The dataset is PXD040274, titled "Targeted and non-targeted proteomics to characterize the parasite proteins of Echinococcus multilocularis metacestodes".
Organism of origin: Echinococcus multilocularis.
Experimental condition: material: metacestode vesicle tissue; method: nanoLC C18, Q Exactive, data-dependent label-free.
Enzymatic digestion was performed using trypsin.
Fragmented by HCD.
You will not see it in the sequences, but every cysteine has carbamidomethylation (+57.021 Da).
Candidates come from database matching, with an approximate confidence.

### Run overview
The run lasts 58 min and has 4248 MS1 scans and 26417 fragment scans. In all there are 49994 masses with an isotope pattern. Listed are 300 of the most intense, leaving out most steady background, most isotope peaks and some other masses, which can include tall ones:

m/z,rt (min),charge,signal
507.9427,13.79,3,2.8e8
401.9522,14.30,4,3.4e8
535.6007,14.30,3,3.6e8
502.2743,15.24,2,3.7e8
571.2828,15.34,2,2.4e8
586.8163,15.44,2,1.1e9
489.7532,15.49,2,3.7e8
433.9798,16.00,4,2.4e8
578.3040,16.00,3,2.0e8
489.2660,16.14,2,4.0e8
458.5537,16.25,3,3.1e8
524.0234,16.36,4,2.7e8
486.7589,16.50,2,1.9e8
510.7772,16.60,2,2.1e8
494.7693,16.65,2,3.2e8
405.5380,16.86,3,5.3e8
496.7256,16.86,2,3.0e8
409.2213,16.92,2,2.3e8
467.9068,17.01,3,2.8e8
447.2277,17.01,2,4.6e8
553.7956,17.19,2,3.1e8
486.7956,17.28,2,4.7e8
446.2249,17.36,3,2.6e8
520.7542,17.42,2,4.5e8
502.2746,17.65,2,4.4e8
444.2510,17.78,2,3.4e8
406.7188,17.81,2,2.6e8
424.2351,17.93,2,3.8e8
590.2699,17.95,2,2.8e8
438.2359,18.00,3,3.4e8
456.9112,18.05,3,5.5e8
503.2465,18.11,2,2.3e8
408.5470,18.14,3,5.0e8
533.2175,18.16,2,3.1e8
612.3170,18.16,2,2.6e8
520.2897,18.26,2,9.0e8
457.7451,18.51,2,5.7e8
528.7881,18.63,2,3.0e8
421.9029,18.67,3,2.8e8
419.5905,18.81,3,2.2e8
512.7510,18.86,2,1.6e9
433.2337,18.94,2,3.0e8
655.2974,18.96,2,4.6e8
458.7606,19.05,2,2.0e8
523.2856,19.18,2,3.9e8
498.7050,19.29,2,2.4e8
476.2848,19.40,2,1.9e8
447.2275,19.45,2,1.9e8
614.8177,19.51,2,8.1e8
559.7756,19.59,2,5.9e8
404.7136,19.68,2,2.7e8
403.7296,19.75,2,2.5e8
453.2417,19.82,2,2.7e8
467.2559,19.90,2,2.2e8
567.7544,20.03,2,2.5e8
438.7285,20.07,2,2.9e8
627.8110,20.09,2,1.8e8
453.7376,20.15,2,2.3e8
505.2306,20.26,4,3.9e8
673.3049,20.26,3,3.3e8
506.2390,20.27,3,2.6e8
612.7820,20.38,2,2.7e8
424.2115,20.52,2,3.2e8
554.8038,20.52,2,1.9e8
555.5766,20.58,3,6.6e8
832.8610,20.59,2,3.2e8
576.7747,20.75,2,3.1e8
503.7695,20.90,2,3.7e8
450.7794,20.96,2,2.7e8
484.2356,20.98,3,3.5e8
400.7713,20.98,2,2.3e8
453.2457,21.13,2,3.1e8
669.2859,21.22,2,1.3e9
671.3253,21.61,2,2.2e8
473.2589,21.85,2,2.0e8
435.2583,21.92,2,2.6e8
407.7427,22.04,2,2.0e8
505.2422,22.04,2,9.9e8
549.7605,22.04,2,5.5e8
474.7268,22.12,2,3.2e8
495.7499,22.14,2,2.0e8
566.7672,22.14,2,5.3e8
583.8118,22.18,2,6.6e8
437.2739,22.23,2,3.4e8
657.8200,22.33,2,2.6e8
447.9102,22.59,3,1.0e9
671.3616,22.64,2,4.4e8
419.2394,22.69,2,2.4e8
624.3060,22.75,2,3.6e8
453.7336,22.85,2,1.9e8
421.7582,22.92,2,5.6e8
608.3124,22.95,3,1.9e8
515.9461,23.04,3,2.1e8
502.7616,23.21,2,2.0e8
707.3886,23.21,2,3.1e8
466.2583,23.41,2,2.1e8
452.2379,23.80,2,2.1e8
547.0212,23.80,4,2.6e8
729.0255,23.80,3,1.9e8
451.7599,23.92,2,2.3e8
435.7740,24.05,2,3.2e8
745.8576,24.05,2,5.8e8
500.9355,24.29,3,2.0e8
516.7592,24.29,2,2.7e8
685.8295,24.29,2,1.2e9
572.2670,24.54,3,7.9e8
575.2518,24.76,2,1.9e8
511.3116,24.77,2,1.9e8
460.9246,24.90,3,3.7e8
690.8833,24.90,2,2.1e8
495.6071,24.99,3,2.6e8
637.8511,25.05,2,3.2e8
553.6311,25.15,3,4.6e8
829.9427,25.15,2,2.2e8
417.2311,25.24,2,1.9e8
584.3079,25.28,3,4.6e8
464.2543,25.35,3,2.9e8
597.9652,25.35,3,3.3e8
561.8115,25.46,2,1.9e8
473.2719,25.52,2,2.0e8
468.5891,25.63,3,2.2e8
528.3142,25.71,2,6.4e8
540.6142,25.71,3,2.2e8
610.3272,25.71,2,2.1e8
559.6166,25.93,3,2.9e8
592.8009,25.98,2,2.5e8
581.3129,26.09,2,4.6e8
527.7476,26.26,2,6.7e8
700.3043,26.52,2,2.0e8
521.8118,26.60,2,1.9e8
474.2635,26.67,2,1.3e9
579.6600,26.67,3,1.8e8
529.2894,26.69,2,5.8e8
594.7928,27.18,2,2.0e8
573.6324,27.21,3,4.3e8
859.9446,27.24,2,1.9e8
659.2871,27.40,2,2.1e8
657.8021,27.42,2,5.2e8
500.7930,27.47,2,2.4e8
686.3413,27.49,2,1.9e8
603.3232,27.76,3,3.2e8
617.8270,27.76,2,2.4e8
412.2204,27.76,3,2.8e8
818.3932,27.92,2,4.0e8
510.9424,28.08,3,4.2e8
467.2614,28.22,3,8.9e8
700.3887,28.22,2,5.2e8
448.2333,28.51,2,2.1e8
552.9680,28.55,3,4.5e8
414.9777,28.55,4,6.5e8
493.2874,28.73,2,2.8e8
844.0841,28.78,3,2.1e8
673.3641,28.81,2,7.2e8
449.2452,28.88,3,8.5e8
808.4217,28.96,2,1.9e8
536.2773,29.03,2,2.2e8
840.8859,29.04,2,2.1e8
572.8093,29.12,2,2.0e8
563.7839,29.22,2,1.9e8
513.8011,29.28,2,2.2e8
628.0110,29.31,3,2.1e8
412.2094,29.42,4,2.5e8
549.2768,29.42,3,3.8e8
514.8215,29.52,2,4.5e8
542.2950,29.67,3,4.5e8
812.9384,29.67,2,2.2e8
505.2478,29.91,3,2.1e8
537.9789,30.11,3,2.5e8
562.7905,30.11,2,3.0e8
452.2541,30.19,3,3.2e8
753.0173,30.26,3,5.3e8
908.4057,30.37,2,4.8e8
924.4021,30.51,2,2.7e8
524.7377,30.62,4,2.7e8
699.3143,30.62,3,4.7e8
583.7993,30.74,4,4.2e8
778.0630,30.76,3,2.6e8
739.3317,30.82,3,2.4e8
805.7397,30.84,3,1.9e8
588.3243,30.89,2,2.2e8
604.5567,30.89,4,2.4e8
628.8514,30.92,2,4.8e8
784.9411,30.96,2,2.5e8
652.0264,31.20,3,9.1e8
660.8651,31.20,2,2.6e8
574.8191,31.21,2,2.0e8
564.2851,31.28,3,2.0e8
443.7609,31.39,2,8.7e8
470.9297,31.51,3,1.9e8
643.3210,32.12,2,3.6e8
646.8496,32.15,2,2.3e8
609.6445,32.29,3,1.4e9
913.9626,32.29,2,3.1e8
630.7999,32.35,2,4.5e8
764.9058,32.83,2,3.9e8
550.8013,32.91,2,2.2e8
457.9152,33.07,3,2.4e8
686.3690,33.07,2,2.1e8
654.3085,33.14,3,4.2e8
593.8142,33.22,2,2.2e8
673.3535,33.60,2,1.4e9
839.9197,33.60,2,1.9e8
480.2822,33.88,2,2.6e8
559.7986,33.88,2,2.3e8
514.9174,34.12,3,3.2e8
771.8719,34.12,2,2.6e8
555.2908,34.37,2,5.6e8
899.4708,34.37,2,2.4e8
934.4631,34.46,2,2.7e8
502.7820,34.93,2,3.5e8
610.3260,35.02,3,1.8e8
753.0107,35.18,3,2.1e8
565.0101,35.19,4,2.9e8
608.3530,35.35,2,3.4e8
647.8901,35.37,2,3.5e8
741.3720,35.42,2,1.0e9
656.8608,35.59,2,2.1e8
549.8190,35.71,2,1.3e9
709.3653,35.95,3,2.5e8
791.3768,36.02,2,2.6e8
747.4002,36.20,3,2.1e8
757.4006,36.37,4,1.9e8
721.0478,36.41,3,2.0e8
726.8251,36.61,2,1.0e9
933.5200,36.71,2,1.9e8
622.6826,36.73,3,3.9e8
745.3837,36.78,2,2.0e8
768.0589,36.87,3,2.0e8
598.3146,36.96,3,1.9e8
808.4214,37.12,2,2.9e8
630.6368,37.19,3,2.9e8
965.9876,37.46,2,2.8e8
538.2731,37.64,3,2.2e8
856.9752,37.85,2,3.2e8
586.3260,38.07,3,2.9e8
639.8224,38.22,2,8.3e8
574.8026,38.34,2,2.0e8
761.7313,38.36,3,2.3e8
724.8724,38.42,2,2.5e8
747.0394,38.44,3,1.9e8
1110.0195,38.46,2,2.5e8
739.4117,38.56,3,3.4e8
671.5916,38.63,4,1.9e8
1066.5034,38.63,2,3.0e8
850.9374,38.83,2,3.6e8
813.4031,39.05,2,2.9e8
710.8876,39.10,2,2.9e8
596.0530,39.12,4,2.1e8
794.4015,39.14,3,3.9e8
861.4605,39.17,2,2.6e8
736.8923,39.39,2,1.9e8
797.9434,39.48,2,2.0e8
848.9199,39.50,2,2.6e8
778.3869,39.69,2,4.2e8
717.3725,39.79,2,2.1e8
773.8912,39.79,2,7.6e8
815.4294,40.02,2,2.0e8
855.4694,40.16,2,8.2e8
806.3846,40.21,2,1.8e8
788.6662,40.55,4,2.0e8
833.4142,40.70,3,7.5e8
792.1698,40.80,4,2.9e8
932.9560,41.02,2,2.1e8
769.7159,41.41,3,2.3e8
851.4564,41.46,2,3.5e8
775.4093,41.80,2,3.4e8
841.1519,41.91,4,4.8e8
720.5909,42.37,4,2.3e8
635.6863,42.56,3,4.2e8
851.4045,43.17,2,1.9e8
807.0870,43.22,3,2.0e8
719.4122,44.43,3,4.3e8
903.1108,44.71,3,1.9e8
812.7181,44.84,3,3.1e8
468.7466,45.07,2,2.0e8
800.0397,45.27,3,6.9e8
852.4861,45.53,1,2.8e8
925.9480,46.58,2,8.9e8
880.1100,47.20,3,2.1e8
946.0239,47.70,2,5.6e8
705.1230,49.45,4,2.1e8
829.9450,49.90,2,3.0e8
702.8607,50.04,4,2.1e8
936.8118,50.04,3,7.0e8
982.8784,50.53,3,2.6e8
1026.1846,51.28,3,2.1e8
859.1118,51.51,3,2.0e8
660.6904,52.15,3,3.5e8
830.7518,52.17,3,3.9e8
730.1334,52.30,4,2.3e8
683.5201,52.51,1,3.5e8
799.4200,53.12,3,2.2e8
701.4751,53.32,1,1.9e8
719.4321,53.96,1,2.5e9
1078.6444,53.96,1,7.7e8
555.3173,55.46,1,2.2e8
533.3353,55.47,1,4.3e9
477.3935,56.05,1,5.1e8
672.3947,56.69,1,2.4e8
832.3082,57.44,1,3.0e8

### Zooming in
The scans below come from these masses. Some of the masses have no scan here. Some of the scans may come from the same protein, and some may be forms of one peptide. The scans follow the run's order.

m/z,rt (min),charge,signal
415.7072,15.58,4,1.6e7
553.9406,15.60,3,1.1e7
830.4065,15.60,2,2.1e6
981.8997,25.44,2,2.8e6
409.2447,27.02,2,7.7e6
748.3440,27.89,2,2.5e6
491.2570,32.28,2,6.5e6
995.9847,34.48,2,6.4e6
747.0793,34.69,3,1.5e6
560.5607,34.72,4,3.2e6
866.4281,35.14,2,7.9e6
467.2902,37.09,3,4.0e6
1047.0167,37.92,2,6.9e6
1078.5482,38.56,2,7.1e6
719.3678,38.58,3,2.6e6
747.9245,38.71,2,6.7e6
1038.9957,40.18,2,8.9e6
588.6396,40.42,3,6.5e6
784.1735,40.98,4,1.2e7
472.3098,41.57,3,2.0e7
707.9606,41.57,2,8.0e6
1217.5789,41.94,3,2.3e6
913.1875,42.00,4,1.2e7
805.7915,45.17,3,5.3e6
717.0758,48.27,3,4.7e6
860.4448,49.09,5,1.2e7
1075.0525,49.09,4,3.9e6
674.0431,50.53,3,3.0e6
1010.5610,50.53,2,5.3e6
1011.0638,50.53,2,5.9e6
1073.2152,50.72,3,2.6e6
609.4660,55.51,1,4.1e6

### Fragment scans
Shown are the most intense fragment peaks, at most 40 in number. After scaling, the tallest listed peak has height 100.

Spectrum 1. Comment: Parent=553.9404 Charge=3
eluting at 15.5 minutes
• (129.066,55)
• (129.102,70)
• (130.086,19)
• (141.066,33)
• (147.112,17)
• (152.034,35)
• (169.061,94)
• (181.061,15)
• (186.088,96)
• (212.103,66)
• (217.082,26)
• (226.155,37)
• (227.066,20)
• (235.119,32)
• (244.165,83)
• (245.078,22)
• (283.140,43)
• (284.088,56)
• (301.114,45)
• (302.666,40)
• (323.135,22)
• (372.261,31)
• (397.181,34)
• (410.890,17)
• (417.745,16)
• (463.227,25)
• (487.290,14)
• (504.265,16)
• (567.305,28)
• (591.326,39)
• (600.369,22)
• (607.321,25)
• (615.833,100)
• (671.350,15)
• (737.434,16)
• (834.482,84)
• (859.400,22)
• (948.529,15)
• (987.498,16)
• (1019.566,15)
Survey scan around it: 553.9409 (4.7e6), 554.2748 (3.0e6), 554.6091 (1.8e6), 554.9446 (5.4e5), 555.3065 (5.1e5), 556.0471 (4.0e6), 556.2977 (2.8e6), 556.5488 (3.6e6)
Possible identities:
1. GQDEPNANPHLDKPK [near certain, 99%]
From: Myoferlin (EmuJ_000825200, A0A068YBK7)
Fragment annotation:
129.10	y(1)-H2O
130.09	y(1)-NH3
147.11	y(1)
169.06	b(2)-NH3
186.09	b(2)
212.10	internal PN
217.08	internal DE-CO
226.16	y(2)-H2O
227.07	internal DE-H2O
235.12	internal PH
244.17	y(2)
245.08	internal DE
283.14	internal PNA
284.09	b(3)-NH3
301.11	b(3)
372.26	y(3)
397.18	internal PNAN
417.75	y(7)^2+
463.23	internal PHLD
487.29	y(4)
567.31	y(10)^2+
591.33	internal PHLDK
600.37	y(5)
607.32	y(11)-NH3^2+
615.83	y(11)^2+
671.35	y(12)-H2O^2+
737.43	y(6)
834.48	y(7)
948.53	y(8)
1019.57	y(9)

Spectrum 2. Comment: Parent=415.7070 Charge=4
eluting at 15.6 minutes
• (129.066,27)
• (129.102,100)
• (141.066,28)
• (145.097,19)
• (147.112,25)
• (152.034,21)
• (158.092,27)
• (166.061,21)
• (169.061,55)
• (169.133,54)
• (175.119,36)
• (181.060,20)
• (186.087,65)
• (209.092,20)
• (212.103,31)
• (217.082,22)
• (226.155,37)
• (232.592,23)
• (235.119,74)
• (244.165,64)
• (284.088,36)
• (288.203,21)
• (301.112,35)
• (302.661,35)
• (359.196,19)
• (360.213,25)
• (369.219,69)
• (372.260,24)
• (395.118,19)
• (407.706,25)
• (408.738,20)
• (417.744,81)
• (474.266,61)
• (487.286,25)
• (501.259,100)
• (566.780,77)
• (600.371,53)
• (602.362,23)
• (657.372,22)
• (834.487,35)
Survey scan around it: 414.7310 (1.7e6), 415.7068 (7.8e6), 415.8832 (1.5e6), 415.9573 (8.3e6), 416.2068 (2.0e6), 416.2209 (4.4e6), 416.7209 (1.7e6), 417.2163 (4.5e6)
The same neutral mass as scan 1, in a different charge state and at about the same time. Shared peaks include scan 1's b(3), y(1), y(2), y(3), y(4), y(5), y(7) and y(7)^2+.
Possible identities:
1. GQDEPNANPHLDKPK [near certain, 99%]
From: Myoferlin (EmuJ_000825200, A0A068YBK7)
Fragment annotation:
129.10	y(1)-H2O
147.11	y(1)
158.09	a(2)
169.06	b(2)-NH3
186.09	b(2)
212.10	internal PN
226.16	y(2)-H2O
235.12	internal PH
244.17	y(2)
284.09	b(3)-NH3
301.11	b(3)
360.21	y(6)-H2O^2+
369.22	y(6)^2+
372.26	y(3)
408.74	y(7)-H2O^2+
417.74	y(7)^2+
487.29	y(4)
600.37	y(5)
834.49	y(7)

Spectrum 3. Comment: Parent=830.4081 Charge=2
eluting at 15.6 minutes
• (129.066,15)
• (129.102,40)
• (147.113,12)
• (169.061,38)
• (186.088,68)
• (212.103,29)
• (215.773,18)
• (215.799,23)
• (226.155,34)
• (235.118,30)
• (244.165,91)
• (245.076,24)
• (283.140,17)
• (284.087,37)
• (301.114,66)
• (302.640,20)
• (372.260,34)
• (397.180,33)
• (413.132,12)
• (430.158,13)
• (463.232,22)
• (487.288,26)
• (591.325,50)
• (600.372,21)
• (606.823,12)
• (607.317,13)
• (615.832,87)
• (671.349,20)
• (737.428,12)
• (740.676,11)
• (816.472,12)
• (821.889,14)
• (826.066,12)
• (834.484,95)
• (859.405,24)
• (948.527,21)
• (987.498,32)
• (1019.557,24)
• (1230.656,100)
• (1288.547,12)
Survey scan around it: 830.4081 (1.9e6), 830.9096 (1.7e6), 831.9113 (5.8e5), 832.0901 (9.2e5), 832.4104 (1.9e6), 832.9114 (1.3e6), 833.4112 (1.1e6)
Same neutral mass as scan 1, in a different charge state and at about the same time. Shared peaks include scan 1's y(3), y(4), y(5), y(6), y(7), y(8), y(9) and y(11)^2+.
Possible identities:
1. GQDEPNANPHLDKPK [near certain, 99%]
From: Myoferlin (EmuJ_000825200, A0A068YBK7)
Fragment annotation:
129.10	y(1)-H2O
147.11	y(1)
169.06	b(2)-NH3
186.09	b(2)
212.10	internal PN
226.16	y(2)-H2O
235.12	internal PH
244.17	y(2)
245.08	internal DE
283.14	internal PNA
284.09	b(3)-NH3
301.11	b(3)
372.26	y(3)
397.18	internal PNAN
413.13	b(4)-NH3
430.16	b(4)
463.23	internal PHLD
487.29	y(4)
591.33	internal PHLDK
600.37	y(5)
606.82	y(11)-H2O^2+
607.32	y(11)-NH3^2+
615.83	y(11)^2+
671.35	y(12)-H2O^2+
737.43	y(6)
816.47	y(7)-H2O
821.89	p-NH3^2+
834.48	y(7)
948.53	y(8)
1019.56	y(9)
1230.66	y(11)
1288.55	b(12)

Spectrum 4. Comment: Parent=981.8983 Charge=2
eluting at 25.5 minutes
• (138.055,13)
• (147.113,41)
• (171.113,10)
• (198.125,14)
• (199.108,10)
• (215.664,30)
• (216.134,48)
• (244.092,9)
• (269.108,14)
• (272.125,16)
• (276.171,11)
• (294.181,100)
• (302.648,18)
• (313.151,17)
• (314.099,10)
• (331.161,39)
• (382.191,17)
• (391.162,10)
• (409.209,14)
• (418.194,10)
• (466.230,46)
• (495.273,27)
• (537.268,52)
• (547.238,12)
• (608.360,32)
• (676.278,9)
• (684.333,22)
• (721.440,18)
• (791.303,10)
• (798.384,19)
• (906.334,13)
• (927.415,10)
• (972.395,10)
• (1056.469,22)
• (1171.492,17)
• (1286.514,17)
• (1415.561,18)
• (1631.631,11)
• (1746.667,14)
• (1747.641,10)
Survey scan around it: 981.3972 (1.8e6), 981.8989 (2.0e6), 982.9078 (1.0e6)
Possible identities:
1. SKDSEEDDEENFAGDFK via the M+1 peak [near certain, 99%]
From: Myoferlin (EmuJ_000825200, A0A068YBK7)
Fragment annotation:
147.11	y(1)
198.13	b(2)-H2O
199.11	b(2)-NH3
216.13	b(2)
244.09	internal EN
276.17	y(2)-H2O
294.18	y(2)
313.15	b(3)-H2O
331.16	b(3)
391.16	internal ENF
409.21	y(3)
418.19	b(4)
466.23	y(4)
537.27	y(5)
547.24	b(5)
676.28	b(6)
684.33	y(6)
791.30	b(7)
798.38	y(7)
906.33	b(8)
927.42	y(8)
972.40	p-H2O^2+
1056.47	y(9)
1171.49	y(10)
1286.51	y(11)
1415.56	y(12)
1631.63	y(14)
1746.67	y(15)

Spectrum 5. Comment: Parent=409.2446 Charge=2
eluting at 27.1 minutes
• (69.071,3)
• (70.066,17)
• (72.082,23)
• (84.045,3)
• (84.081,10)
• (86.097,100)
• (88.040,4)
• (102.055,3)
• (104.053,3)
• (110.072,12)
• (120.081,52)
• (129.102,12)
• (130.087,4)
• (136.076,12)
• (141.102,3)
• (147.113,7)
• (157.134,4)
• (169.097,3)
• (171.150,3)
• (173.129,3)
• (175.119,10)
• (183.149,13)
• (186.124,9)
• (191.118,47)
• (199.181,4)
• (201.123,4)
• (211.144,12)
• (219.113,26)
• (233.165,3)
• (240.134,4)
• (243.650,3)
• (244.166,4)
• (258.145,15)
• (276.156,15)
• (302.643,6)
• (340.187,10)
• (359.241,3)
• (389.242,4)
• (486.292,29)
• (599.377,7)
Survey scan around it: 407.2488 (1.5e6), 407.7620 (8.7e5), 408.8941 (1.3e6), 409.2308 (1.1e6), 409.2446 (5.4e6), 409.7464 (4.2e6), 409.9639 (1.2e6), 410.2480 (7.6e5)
Possible identities:
1. AFIPIEK [near certain, 99%]
From: Myoferlin (EmuJ_000825200, A0A068YBK7)
Fragment annotation:
70.07	immonium P
84.05	immonium E-H2O
84.08	immonium K-NH3
86.10	immonium L/I
102.06	immonium E
120.08	immonium F
129.10	y(1)-H2O
130.09	y(1)-NH3
147.11	y(1)
183.15	internal IP-CO
191.12	a(2)
211.14	internal IP
219.11	b(2)
243.65	y(4)^2+
258.15	y(2)-H2O
276.16	y(2)
340.19	internal PIE
389.24	y(3)
486.29	y(4)
599.38	y(5)

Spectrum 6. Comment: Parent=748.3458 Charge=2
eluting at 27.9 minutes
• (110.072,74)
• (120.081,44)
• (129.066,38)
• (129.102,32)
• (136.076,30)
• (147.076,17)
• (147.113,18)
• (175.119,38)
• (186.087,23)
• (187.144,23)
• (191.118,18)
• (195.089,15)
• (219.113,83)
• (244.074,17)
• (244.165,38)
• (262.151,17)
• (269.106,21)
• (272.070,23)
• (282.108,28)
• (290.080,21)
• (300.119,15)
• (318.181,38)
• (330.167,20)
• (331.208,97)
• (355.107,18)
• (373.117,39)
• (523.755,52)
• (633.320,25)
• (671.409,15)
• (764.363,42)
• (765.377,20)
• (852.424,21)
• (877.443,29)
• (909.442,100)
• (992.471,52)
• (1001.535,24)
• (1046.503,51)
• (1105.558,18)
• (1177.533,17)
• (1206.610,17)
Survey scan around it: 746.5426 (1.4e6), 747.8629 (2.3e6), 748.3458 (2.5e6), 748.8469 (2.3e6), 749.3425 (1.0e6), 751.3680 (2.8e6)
Possible identities:
1. ECTLDIMNTSSPK [near certain, 99%]
From: Myoferlin (EmuJ_000825200, A0A068YBK7)
Fragment annotation:
129.10	y(1)-H2O
147.11	y(1)
244.17	y(2)
272.07	b(2)-H2O
290.08	b(2)
330.17	internal TLD
373.12	b(3)-H2O
633.32	y(6)
764.36	y(7)
877.44	y(8)
992.47	y(9)
1105.56	y(10)
1206.61	y(11)
Likely interfering peptide: FAVMHGSFATDGVR/2 at m/z 747.86, with y(1) 175.12, b(2) 219.11, b(3) 318.18, y(3) 331.21, y(8) 852.42, y(9) 909.44, y(10) 1046.50

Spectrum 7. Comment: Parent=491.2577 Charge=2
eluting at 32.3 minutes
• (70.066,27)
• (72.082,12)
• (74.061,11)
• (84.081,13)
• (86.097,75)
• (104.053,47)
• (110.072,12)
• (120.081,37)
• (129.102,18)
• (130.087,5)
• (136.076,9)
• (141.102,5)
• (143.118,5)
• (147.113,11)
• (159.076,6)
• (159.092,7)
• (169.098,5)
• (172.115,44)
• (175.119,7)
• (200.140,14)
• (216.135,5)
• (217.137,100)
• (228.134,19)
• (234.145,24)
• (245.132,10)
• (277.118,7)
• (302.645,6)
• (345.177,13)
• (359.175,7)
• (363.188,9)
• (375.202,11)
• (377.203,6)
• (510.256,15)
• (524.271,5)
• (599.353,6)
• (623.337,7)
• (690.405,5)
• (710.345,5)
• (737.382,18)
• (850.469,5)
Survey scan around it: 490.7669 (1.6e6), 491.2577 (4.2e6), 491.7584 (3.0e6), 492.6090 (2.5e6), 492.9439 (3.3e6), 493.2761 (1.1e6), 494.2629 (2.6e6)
Possible identities:
1. MINLFESK [near certain, 99%]
From: Myoferlin (EmuJ_000825200, A0A068YBK7)
Fragment annotation:
84.08	immonium K-NH3
86.10	immonium L/I
104.05	immonium M
120.08	immonium F
129.10	y(1)-H2O
130.09	y(1)-NH3
147.11	y(1)
200.14	internal IN-CO
216.14	y(2)-H2O
217.14	a(2)
228.13	internal IN
234.15	y(2)
245.13	b(2)
277.12	internal FE
345.18	y(3)-H2O
359.18	b(3)
363.19	y(3)
375.20	internal NLF
510.26	y(4)
623.34	y(5)
737.38	y(6)
850.47	y(7)

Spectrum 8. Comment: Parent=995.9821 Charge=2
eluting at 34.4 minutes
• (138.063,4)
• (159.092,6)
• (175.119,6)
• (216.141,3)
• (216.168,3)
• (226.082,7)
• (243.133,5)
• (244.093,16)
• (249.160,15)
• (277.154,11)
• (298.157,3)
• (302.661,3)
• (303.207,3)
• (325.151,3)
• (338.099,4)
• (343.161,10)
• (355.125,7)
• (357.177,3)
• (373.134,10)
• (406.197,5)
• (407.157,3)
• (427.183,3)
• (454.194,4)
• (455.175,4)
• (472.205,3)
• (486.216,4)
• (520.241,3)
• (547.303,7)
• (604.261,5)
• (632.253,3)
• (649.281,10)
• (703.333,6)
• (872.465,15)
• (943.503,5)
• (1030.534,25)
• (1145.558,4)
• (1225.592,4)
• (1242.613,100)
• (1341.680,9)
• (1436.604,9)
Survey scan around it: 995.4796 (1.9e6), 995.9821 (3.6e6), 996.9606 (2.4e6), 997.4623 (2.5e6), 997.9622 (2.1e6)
Possible identities:
1. YLENEVPDSAPVECIVR via the M+1 peak [near certain, 99%]
From: Myoferlin (EmuJ_000825200, A0A068YBK7)
Fragment annotation:
175.12	y(1)
226.08	internal EN-H2O
243.13	internal LE
244.09	internal EN
249.16	a(2)
277.15	b(2)
325.15	internal NEV-H2O
343.16	internal NEV
355.13	internal ENE-H2O
357.18	internal LEN
373.13	internal ENE
406.20	b(3)
472.21	internal ENEV
486.22	internal LENE
520.24	b(4)
547.30	y(4)
632.25	b(5)-NH3
649.28	b(5)
872.47	y(7)
943.50	y(8)
1030.53	y(9)
1145.56	y(10)
1225.59	y(11)-NH3
1242.61	y(11)
1341.68	y(12)

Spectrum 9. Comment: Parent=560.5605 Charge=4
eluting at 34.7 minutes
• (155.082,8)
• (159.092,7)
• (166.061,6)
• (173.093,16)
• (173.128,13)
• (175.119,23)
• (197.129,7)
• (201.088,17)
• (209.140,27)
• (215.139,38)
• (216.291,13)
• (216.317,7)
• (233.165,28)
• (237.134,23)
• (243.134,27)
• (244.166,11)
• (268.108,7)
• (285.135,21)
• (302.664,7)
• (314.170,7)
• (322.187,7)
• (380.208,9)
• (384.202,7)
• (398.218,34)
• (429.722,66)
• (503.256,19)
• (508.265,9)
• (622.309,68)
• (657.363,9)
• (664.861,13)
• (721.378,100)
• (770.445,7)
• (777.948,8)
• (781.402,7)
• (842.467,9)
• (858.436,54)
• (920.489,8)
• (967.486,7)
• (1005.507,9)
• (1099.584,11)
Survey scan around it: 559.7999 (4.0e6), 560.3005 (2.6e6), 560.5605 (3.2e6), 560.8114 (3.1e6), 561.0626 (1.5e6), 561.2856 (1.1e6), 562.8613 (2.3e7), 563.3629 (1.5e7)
Possible identities:
1. LEAEIELLTKEEALERPAGK [very likely, 90%]
From: Myoferlin (EmuJ_000825200, A0A068YBK7)
Fragment annotation:
215.14	a(2)
243.13	b(2)
314.17	b(3)
657.36	y(6)
664.86	y(12)^2+
770.45	y(7)
777.95	y(14)^2+
842.47	y(15)^2+
1099.58	y(10)
Likely interfering peptide: IFHVNWFR/2 at m/z 559.80, with y(1) 175.12, y(2) 322.19, b(3) 398.22, y(3) 508.27, y(4) 622.31, y(5) 721.38, y(6) 858.44, y(7) 1005.51

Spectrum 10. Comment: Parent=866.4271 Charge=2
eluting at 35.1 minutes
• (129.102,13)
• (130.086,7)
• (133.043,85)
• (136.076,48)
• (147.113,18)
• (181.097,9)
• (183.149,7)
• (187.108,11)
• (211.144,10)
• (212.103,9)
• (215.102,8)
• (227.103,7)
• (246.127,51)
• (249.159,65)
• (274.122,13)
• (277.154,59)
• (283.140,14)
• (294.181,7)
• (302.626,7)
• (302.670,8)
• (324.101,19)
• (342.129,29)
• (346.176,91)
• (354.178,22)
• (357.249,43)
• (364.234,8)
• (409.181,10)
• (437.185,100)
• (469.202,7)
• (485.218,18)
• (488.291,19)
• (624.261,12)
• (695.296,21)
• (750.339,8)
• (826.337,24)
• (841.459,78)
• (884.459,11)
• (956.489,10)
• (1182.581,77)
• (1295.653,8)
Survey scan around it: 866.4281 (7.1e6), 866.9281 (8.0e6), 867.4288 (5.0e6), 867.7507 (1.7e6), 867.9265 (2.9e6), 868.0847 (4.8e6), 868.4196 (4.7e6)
Possible identities:
1. IYCLPEDPNAAMPLK [near certain, 99%]
From: Myoferlin (EmuJ_000825200, A0A068YBK7)
Fragment annotation:
129.10	y(1)-H2O
130.09	y(1)-NH3
133.04	immonium C(cam)
136.08	immonium Y
147.11	y(1)
183.15	internal LP-CO
211.14	internal LP
212.10	internal PN
227.10	internal PE
246.13	internal CL-CO
249.16	a(2)
274.12	internal CL
277.15	b(2)
283.14	internal PNA
324.10	internal YC
342.13	internal PED
354.18	internal PNAA
357.25	y(3)
437.19	b(3)
485.22	internal PNAAM
488.29	y(4)
624.26	internal PEDPNA
841.46	y(8)
956.49	y(9)
1182.58	y(11)

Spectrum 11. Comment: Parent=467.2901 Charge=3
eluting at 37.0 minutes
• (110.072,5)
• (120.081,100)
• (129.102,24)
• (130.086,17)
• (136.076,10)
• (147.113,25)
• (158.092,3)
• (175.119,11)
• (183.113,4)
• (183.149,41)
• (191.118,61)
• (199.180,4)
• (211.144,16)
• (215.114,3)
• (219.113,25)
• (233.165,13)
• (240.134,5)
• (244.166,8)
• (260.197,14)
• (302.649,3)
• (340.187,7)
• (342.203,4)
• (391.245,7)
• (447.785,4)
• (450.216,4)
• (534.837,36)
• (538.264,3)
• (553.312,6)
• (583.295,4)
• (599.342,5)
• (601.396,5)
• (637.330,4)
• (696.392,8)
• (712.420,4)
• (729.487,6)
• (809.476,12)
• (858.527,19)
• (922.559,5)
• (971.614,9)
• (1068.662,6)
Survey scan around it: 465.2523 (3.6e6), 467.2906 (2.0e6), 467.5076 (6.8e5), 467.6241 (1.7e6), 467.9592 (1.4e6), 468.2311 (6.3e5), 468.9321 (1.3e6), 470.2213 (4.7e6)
Relative to scan 5, the neutral mass is about 582.37 Da heavier. The peaks in common include that scan's b(2) and y(1). Moved by the same mass, divided by the ion's charge: scan 5's y(2) to 858.53 (y(7) here), y(3) to 971.61 (y(8) here), y(4) to 1068.66 (y(9) here), y(4)^2+ to 534.84 (y(9)^2+ here).
Possible identities:
1. AFIPIEKDLIIK [near certain, 99%]
From: Myoferlin (EmuJ_000825200, A0A068YBK7)
Fragment annotation:
120.08	immonium F
129.10	y(1)-H2O
130.09	y(1)-NH3
147.11	y(1)
183.15	internal IP-CO
191.12	a(2)
211.14	internal IP
219.11	b(2)
260.20	y(2)
340.19	internal PIE
342.20	internal DLI
534.84	y(9)^2+
601.40	y(5)
696.39	internal PIEKDL
729.49	y(6)
858.53	y(7)
971.61	y(8)
1068.66	y(9)

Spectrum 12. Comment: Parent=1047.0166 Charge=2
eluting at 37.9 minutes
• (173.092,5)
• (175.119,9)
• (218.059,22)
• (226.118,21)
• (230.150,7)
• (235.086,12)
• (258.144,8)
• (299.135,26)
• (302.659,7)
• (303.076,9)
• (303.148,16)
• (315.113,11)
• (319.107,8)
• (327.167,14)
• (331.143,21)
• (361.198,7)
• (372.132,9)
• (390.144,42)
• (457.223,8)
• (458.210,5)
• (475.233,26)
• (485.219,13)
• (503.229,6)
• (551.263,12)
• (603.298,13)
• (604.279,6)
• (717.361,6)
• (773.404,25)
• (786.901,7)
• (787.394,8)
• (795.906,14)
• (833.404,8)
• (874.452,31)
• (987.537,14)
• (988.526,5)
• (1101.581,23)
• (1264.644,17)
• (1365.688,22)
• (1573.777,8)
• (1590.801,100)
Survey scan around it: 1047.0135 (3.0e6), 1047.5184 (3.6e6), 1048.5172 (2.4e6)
Possible identities:
1. ATCGIPQTYNLTGLNQWR [near certain, 99%]
From: Myoferlin (EmuJ_000825200, A0A068YBK7)
Fragment annotation:
173.09	b(2)
175.12	y(1)
218.06	internal CG
226.12	internal PQ
315.11	b(3)-H2O
319.11	internal TCG
327.17	internal PQT
331.14	internal CGI
361.20	y(2)
372.13	b(4)-H2O
390.14	b(4)
475.23	a(5)
485.22	b(5)-H2O
503.23	b(5)
603.30	y(4)
717.36	internal PQTYNL
773.40	y(6)
786.90	y(13)-H2O^2+
787.39	y(13)-NH3^2+
795.91	y(13)^2+
874.45	y(7)
987.54	y(8)
1101.58	y(9)
1264.64	y(10)
1365.69	y(11)
1573.78	y(13)-NH3
1590.80	y(13)

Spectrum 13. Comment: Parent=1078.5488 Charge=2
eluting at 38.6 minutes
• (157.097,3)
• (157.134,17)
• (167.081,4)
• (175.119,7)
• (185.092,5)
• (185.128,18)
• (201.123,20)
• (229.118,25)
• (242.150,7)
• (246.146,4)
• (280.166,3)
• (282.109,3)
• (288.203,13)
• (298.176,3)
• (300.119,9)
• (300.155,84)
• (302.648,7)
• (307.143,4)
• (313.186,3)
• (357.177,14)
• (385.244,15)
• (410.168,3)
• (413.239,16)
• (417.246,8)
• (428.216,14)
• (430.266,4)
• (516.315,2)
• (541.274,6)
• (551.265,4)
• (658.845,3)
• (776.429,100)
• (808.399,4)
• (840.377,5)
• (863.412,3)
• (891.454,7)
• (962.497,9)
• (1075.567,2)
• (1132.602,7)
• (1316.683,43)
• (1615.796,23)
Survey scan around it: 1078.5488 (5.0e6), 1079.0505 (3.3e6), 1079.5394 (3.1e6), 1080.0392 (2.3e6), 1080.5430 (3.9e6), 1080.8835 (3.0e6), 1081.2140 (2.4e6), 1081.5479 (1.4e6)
Possible identities:
1. AIDLQPSDPSGLADPYVEIR [near certain, 99%]
From: Myoferlin (EmuJ_000825200, A0A068YBK7)
Fragment annotation:
157.10	internal PS-CO
157.13	a(2)
167.08	internal PS-H2O
175.12	y(1)
185.09	internal PS
185.13	b(2)
201.12	internal ID-CO
229.12	internal ID
242.15	internal LQ
282.11	internal PSD-H2O
288.20	y(2)
300.12	internal PSD
300.16	b(3)
357.18	internal DLQ
385.24	a(4)
413.24	b(4)
417.25	y(3)
516.32	y(4)
658.85	y(12)^2+
776.43	y(6)
808.40	y(15)^2+
891.45	y(7)
962.50	y(8)
1132.60	y(10)
1316.68	y(12)
1615.80	y(15)

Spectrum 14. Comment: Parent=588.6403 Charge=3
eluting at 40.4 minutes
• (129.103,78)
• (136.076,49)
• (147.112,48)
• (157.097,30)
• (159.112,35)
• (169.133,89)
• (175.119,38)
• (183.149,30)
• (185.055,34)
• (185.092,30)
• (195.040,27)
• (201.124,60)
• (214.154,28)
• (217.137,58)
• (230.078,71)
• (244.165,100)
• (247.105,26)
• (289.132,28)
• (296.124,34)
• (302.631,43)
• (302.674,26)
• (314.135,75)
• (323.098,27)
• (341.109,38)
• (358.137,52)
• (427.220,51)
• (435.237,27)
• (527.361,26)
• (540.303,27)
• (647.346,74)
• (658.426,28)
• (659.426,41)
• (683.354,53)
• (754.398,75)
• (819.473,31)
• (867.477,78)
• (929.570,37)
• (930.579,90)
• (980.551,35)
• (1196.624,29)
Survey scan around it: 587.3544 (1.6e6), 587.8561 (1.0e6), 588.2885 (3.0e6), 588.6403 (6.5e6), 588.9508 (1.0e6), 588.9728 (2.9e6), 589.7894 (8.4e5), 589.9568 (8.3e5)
Possible identities:
1. DNQLPSEILATFCKK [near certain, 99%]
From: Myoferlin (EmuJ_000825200, A0A068YBK7)
Fragment annotation:
129.10	y(1)-H2O
147.11	y(1)
230.08	b(2)
296.12	internal PSE-H2O
314.14	internal PSE
341.11	b(3)-NH3
358.14	b(3)
427.22	internal LPSE
435.24	y(3)
540.30	internal PSEIL
647.35	y(11)^2+
683.35	y(5)
754.40	y(6)
867.48	y(7)
980.55	y(8)
1196.62	y(10)

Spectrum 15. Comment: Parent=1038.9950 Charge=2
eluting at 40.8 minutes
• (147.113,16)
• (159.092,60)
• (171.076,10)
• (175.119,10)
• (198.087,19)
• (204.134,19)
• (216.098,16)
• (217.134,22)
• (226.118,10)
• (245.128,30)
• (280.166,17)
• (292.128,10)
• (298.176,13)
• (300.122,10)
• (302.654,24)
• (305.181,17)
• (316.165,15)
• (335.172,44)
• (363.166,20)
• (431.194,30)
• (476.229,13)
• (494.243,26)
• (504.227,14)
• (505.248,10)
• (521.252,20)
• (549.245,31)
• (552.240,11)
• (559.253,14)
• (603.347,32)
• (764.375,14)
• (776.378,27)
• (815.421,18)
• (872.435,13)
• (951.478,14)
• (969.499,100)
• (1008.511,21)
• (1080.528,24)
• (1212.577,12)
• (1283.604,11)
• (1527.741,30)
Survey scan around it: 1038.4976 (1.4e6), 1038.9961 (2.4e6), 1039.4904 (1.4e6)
Possible identities:
1. ASGFWPFADQPGPDGQLTGK via the M+1 peak [near certain, 99%]
From: Myoferlin (EmuJ_000825200, A0A068YBK7)
Fragment annotation:
147.11	y(1)
159.09	immonium W
198.09	b(3)-H2O
204.13	y(2)
216.10	b(3)
217.13	internal PF-CO
226.12	internal QP
245.13	internal PF
292.13	internal SGF
305.18	y(3)
316.17	internal PFA
335.17	a(4)
363.17	b(4)
431.19	internal PFAD
521.25	a(5)
549.25	b(5)
552.24	internal PGPDGQ
559.25	internal PFADQ
603.35	y(6)
764.38	y(15)^2+
815.42	y(8)
969.50	y(10)
1080.53	y(11)-NH3
1212.58	y(12)
1527.74	y(15)

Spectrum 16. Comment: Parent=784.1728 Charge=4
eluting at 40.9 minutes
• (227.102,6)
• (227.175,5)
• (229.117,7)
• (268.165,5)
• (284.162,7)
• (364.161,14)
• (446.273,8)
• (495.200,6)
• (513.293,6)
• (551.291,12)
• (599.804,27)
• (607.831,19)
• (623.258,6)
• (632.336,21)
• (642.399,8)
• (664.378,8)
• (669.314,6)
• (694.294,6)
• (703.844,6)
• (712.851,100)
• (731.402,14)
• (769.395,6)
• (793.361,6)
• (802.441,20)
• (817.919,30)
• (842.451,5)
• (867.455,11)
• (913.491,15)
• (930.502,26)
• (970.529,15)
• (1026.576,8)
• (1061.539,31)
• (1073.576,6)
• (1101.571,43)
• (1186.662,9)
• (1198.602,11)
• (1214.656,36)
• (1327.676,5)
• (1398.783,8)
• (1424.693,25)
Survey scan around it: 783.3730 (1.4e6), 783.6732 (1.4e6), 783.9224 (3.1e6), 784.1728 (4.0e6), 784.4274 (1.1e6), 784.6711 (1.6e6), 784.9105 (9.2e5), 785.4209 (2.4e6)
Possible identities: unassigned

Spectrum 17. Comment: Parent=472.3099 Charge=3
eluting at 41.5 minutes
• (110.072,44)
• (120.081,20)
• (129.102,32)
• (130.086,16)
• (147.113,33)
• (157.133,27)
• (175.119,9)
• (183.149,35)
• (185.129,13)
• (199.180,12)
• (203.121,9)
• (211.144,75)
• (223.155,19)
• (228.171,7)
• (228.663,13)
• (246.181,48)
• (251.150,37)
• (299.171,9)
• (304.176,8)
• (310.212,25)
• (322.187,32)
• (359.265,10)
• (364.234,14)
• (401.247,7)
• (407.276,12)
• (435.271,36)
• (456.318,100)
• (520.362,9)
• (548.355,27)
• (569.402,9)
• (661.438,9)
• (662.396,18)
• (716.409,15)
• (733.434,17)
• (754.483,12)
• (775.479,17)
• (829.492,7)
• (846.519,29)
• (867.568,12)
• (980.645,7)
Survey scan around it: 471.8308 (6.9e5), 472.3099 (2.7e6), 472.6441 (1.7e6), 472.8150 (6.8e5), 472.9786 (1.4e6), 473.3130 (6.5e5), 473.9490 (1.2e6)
Possible identities:
1. LALHILNALPLVK [near certain, 98%]
From: Myoferlin (EmuJ_000825200, A0A068YBK7)
Fragment annotation:
110.07	immonium H
129.10	y(1)-H2O
130.09	y(1)-NH3
147.11	y(1)
157.13	a(2)
183.15	internal LP-CO
185.13	b(2)
211.14	internal LP
223.16	internal LH-CO
228.17	y(2)-H2O
228.66	y(4)^2+
246.18	y(2)
251.15	internal LH
299.17	internal LNA
310.21	internal PLV
322.19	internal ALH
359.27	y(3)
364.23	internal LHI
407.28	a(4)
435.27	b(4)
456.32	y(4)
520.36	a(5)
548.36	b(5)
569.40	y(5)
661.44	b(6)
754.48	y(7)
775.48	b(7)
829.49	b(8)-NH3
846.52	b(8)
867.57	y(8)
980.65	y(9)

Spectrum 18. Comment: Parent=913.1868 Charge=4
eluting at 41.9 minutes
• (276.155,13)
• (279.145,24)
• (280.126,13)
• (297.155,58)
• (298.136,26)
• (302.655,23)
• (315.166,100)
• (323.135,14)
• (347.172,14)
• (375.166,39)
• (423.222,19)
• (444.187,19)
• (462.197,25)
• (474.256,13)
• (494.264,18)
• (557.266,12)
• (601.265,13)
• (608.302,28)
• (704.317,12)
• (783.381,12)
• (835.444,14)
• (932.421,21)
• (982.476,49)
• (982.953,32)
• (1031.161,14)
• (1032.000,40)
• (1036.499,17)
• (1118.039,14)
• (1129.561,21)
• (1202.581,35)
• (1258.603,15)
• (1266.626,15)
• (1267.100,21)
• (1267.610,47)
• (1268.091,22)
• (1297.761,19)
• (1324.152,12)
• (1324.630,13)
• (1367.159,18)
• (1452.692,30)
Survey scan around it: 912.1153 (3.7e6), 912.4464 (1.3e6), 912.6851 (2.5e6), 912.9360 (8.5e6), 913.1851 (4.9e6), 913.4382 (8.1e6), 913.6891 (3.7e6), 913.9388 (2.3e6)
Possible identities:
1. NSLPEPNYSIEGNGIVTCHIGEHFFNINAFEK via the M+2 peak [very likely, 95%]
From: Myoferlin (EmuJ_000825200, A0A068YBK7)
Fragment annotation:
276.16	y(2)
297.16	b(3)-H2O
298.14	b(3)-NH3
315.17	b(3)
375.17	internal PNY
423.22	y(3)
462.20	internal PNYS
494.26	y(4)
601.27	internal PEPNY
608.30	y(5)
783.38	y(13)^2+
835.44	y(7)
982.48	y(16)^2+
1032.00	y(17)^2+
1036.50	y(27)^3+
1118.04	b(21)-H2O^2+
1129.56	y(9)
1202.58	y(21)^2+
1258.60	y(22)-NH3^2+
1266.63	y(10)
1267.10	y(22)^2+
1267.61	y(22)^2+ isotope
1324.63	b(24)-H2O^2+
1367.16	y(24)^2+
1452.69	y(12)

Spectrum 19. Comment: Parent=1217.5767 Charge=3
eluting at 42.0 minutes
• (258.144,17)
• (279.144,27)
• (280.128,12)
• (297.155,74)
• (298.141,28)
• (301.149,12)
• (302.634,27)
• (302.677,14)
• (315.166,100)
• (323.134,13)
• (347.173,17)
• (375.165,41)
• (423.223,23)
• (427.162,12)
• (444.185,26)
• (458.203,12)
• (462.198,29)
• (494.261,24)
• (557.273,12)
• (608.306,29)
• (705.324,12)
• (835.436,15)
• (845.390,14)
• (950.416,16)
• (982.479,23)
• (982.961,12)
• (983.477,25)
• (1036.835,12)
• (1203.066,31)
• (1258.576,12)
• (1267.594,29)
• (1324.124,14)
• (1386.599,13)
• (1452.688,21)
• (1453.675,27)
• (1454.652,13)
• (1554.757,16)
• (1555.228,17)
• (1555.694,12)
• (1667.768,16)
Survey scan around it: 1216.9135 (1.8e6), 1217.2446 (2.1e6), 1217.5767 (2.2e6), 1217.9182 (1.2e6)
Possible identities:
1. NSLPEPNYSIEGN(deam)GIVTCHIGEHFFNINAFEK via the M+2 peak [toss-up, 45%]
2. NSLPEPNYSIEGNGIVTCHIGEHFFN(deam)INAFEK via the M+2 peak [toss-up, 40%]
From: Myoferlin (EmuJ_000825200, A0A068YBK7)
Fragment annotation (top candidate):
258.14	y(2)-H2O
297.16	b(3)-H2O
298.14	b(3)-NH3
315.17	b(3)
375.17	internal PNY
423.22	y(3)
462.20	internal PNYS
494.26	y(4)
608.31	y(5)
835.44	y(7)
982.48	y(16)^2+
1203.07	y(21)^2+
1258.58	y(22)-H2O^2+
1267.59	y(22)^2+
1324.12	y(23)^2+
1452.69	y(12)
1554.76	y(27)^2+
1667.77	y(29)^2+

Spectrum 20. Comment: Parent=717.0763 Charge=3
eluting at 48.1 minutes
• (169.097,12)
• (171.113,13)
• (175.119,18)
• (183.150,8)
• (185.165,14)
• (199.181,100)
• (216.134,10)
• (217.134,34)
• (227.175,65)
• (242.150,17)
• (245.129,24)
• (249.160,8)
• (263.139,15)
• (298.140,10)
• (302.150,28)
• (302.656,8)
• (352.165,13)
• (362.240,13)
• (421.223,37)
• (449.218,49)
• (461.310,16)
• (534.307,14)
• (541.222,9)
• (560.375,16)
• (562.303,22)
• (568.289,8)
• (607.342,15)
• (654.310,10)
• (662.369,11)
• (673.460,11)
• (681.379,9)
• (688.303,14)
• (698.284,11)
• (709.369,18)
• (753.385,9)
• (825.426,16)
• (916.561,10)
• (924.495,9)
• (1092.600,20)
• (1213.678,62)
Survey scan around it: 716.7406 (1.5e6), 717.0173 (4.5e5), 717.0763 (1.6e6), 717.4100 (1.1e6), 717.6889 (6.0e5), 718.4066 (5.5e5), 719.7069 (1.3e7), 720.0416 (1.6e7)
Possible identities:
1. LIFPFGFIPAENELVVSKK via the M+1 peak [very likely, 90%]
From: Myoferlin (EmuJ_000825200, A0A068YBK7)
Fragment annotation:
199.18	a(2)
227.18	b(2)
298.14	internal PAE
302.15	internal PFG
352.17	internal FGF
362.24	y(3)
449.22	internal FPFG
461.31	y(4)
541.22	internal PAENE
560.38	y(5)
562.30	internal PFGFI
607.34	y(11)^2+
654.31	internal PAENEL
673.46	y(6)
1213.68	y(11)

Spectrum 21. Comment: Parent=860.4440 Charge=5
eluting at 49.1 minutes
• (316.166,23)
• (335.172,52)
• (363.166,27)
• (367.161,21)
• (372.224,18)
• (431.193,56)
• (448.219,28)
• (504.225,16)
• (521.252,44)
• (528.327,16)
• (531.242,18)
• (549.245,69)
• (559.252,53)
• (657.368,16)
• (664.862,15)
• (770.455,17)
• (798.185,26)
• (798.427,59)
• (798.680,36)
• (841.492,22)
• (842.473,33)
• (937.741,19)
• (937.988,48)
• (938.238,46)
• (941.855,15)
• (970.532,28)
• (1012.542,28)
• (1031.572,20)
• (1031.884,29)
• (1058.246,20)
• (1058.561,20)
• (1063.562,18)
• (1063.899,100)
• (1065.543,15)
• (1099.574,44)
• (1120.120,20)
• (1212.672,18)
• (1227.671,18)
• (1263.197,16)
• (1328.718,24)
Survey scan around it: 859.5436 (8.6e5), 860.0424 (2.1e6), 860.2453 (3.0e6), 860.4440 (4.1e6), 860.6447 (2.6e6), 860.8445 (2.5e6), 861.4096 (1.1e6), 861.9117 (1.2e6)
Possible identities:
1. ASGFWPFADQPGPDGQLTGKLEAEIELLTKEEALERPAGK via the M+2 peak [near certain, 98%]
From: Myoferlin (EmuJ_000825200, A0A068YBK7)
Fragment annotation:
316.17	internal PFA
335.17	a(4)
363.17	b(4)
367.16	internal PGPD
372.22	y(4)
431.19	internal PFAD
521.25	a(5)
528.33	y(5)
549.25	b(5)
559.25	internal PFADQ
657.37	y(6)
664.86	y(12)^2+
770.46	y(7)
841.49	y(8)
842.47	y(15)^2+
941.86	y(26)^3+
970.53	y(9)
1012.54	y(28)^3+
1063.56	y(19)^2+
1063.90	y(30)^3+
1099.57	y(10)
1120.12	y(20)^2+
1212.67	y(22)^2+
1227.67	y(11)
1263.20	y(23)^2+
1328.72	y(12)

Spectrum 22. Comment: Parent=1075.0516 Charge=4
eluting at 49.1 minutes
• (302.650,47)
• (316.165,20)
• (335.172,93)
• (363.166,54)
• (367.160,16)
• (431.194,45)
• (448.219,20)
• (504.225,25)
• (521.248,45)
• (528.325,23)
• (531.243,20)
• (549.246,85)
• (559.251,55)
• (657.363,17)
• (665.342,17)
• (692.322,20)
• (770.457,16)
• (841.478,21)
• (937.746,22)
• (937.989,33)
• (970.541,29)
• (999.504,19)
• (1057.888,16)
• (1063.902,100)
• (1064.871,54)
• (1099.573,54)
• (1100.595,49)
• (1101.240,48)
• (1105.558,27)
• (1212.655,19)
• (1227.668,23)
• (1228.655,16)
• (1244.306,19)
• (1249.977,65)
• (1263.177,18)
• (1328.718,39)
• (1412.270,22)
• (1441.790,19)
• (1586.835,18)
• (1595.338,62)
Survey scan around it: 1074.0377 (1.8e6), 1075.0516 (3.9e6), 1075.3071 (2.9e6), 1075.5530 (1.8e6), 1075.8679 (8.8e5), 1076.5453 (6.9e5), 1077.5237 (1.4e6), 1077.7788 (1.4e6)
Possible identities:
1. ASGFWPFADQPGPDGQLTGKLEAEIELLTKEEALERPAGK via the M+1 peak [very likely, 90%]
From: Myoferlin (EmuJ_000825200, A0A068YBK7)
Fragment annotation:
316.17	internal PFA
335.17	a(4)
363.17	b(4)
367.16	internal PGPD
431.19	internal PFAD
521.25	a(5)
528.33	y(5)
531.24	b(5)-H2O
549.25	b(5)
559.25	internal PFADQ
657.36	y(6)
770.46	y(7)
841.48	y(8)
970.54	y(9)
1063.90	y(30)^3+
1099.57	y(10)
1212.66	y(22)^2+
1227.67	y(11)
1249.98	y(35)^3+
1263.18	y(23)^2+
1328.72	y(12)
1412.27	y(26)^2+
1441.79	y(13)
1586.84	y(30)-NH3^2+
1595.34	y(30)^2+

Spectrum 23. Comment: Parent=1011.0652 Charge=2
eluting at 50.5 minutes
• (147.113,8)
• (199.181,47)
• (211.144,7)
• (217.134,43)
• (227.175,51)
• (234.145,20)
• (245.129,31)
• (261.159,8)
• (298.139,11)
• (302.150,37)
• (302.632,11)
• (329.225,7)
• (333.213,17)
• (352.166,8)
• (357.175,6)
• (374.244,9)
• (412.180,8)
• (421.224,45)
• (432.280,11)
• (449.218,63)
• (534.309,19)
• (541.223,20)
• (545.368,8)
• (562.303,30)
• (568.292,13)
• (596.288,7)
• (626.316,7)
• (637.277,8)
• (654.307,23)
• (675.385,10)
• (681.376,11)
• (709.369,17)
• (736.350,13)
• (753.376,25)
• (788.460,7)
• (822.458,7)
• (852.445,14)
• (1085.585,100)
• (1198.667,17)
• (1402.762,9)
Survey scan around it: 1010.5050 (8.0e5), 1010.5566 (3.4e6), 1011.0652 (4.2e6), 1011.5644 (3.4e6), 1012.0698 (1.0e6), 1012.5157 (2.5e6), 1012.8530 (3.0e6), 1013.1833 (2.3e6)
Possible identities:
1. LIFPFGFIPAENELVVSK via the M+1 peak [near certain, 99%]
From: Myoferlin (EmuJ_000825200, A0A068YBK7)
Fragment annotation:
147.11	y(1)
199.18	a(2)
227.18	b(2)
234.15	y(2)
298.14	internal PAE
302.15	internal PFG
333.21	y(3)
352.17	internal FGF
357.18	internal NEL
374.24	b(3)
412.18	internal PAEN
432.28	y(4)
449.22	internal FPFG
541.22	internal PAENE
545.37	y(5)
562.30	internal PFGFI
654.31	internal PAENEL
675.39	b(6)
788.46	y(7)
822.46	b(7)
1085.59	y(10)
1198.67	y(11)
1402.76	y(13)

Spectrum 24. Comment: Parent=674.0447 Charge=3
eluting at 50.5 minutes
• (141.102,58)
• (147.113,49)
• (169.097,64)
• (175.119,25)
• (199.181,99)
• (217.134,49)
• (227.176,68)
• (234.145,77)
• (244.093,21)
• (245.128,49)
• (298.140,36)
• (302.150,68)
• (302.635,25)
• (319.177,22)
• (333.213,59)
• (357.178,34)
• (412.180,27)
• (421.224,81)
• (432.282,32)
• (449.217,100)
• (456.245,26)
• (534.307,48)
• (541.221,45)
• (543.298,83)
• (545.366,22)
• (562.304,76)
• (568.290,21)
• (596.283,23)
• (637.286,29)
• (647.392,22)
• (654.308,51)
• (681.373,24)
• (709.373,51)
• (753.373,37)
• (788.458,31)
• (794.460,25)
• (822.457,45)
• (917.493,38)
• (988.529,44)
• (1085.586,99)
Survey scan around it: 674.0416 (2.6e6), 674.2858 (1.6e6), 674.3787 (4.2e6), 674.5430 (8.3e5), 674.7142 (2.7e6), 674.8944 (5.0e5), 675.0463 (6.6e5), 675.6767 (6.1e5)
Possible identities:
1. LIFPFGFIPAENELVVSK [near certain, 99%]
From: Myoferlin (EmuJ_000825200, A0A068YBK7)
Fragment annotation:
147.11	y(1)
199.18	a(2)
227.18	b(2)
234.15	y(2)
298.14	internal PAE
302.15	internal PFG
333.21	y(3)
357.18	internal NEL
412.18	internal PAEN
432.28	y(4)
449.22	internal FPFG
456.25	internal NELV
543.30	y(10)^2+
545.37	y(5)
562.30	internal PFGFI
654.31	internal PAENEL
788.46	y(7)
794.46	a(7)
822.46	b(7)
917.49	y(8)
988.53	y(9)
1085.59	y(10)

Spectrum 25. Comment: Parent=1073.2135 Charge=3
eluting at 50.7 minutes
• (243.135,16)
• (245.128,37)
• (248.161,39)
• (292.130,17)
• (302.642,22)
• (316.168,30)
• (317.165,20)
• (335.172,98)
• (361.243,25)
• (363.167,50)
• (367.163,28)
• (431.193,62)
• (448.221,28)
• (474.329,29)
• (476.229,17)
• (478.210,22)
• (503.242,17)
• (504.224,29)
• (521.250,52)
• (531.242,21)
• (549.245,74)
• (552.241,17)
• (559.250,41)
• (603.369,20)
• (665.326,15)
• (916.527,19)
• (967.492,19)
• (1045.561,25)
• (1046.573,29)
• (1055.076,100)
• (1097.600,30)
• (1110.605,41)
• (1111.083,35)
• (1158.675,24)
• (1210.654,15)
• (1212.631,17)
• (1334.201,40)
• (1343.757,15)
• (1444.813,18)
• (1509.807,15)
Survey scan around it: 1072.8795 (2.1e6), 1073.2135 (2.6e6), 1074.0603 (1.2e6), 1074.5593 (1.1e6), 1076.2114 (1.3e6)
Possible identities:
1. ASGFWPFADQPGPDGQLTGKLEAEIELLTK via the M+2 peak [very likely, 90%]
From: Myoferlin (EmuJ_000825200, A0A068YBK7)
Fragment annotation:
243.14	internal LE
245.13	internal PF
248.16	y(2)
292.13	internal SGF
316.17	internal PFA
335.17	a(4)
361.24	y(3)
363.17	b(4)
367.16	internal PGPD
431.19	internal PFAD
474.33	y(4)
478.21	internal SGFW
521.25	a(5)
531.24	b(5)-H2O
549.25	b(5)
552.24	internal PGPDGQ
559.25	internal PFADQ
603.37	y(5)
916.53	y(8)
1045.56	y(9)
1046.57	y(20)-NH3^2+
1055.08	y(20)^2+
1110.61	y(21)-NH3^2+
1158.68	y(10)
1334.20	y(25)^2+
1343.76	y(12)
1444.81	y(13)

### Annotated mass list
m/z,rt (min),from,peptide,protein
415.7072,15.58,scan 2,GQDEPNANPHLDKPK,Myoferlin (A0A068YBK7)
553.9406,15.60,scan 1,GQDEPNANPHLDKPK,Myoferlin (A0A068YBK7)
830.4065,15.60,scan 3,GQDEPNANPHLDKPK,Myoferlin (A0A068YBK7)
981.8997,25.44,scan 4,SKDSEEDDEENFAGDFK via the M+1 peak,Myoferlin (A0A068YBK7)
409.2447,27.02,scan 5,AFIPIEK,Myoferlin (A0A068YBK7)
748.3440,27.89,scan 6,ECTLDIMNTSSPK,Myoferlin (A0A068YBK7)
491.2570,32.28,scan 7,MINLFESK,Myoferlin (A0A068YBK7)
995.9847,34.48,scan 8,YLENEVPDSAPVECIVR via the M+1 peak,Myoferlin (A0A068YBK7)
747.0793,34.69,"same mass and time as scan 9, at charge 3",LEAEIELLTKEEALERPAGK,Myoferlin (A0A068YBK7)
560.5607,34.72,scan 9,LEAEIELLTKEEALERPAGK,Myoferlin (A0A068YBK7)
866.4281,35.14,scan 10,IYCLPEDPNAAMPLK,Myoferlin (A0A068YBK7)
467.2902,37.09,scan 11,AFIPIEKDLIIK,Myoferlin (A0A068YBK7)
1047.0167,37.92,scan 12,ATCGIPQTYNLTGLNQWR,Myoferlin (A0A068YBK7)
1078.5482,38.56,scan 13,AIDLQPSDPSGLADPYVEIR,Myoferlin (A0A068YBK7)
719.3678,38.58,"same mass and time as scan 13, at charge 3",AIDLQPSDPSGLADPYVEIR,Myoferlin (A0A068YBK7)
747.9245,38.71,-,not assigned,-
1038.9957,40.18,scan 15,ASGFWPFADQPGPDGQLTGK via the M+1 peak,Myoferlin (A0A068YBK7)
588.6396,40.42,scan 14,DNQLPSEILATFCKK,Myoferlin (A0A068YBK7)
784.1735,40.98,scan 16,not assigned,-
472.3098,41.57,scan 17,LALHILNALPLVK,Myoferlin (A0A068YBK7)
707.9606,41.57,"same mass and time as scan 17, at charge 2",LALHILNALPLVK,Myoferlin (A0A068YBK7)
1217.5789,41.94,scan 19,NSLPEPNYSIEGN(deam)GIVTCHIGEHFFNINAFEK via the M+2 peak (uncertain),Myoferlin (A0A068YBK7)
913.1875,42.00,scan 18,NSLPEPNYSIEGNGIVTCHIGEHFFNINAFEK via the M+2 peak,Myoferlin (A0A068YBK7)
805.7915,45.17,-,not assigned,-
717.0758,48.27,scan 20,LIFPFGFIPAENELVVSKK via the M+1 peak,Myoferlin (A0A068YBK7)
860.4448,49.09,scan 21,ASGFWPFADQPGPDGQLTGKLEAEIELLTKEEALERPAGK via the M+2 peak,Myoferlin (A0A068YBK7)
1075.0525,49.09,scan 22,ASGFWPFADQPGPDGQLTGKLEAEIELLTKEEALERPAGK via the M+1 peak,Myoferlin (A0A068YBK7)
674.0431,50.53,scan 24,LIFPFGFIPAENELVVSK,Myoferlin (A0A068YBK7)
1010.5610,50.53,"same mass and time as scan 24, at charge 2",LIFPFGFIPAENELVVSK,Myoferlin (A0A068YBK7)
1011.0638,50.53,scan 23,LIFPFGFIPAENELVVSK via the M+1 peak,Myoferlin (A0A068YBK7)
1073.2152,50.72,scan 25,ASGFWPFADQPGPDGQLTGKLEAEIELLTK via the M+2 peak,Myoferlin (A0A068YBK7)
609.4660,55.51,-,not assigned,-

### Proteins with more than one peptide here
- Scans 1, 2, 3, 4, 5, 6, 7, 8, 9, 10, 11, 12, 13, 14, 15, 17, 18, 19, 20, 21, 22, 23, 24 and 25: 19 peptides of Myoferlin (EmuJ_000825200, A0A068YBK7). These scans cover residues 1485-1501, 1506-1537, 1543-1562, 1591-1602, 1632-1696, 1711-1723, 1831-1849, 1901-1913, 1916-1923 and 1925-1979 of its 2038 residues.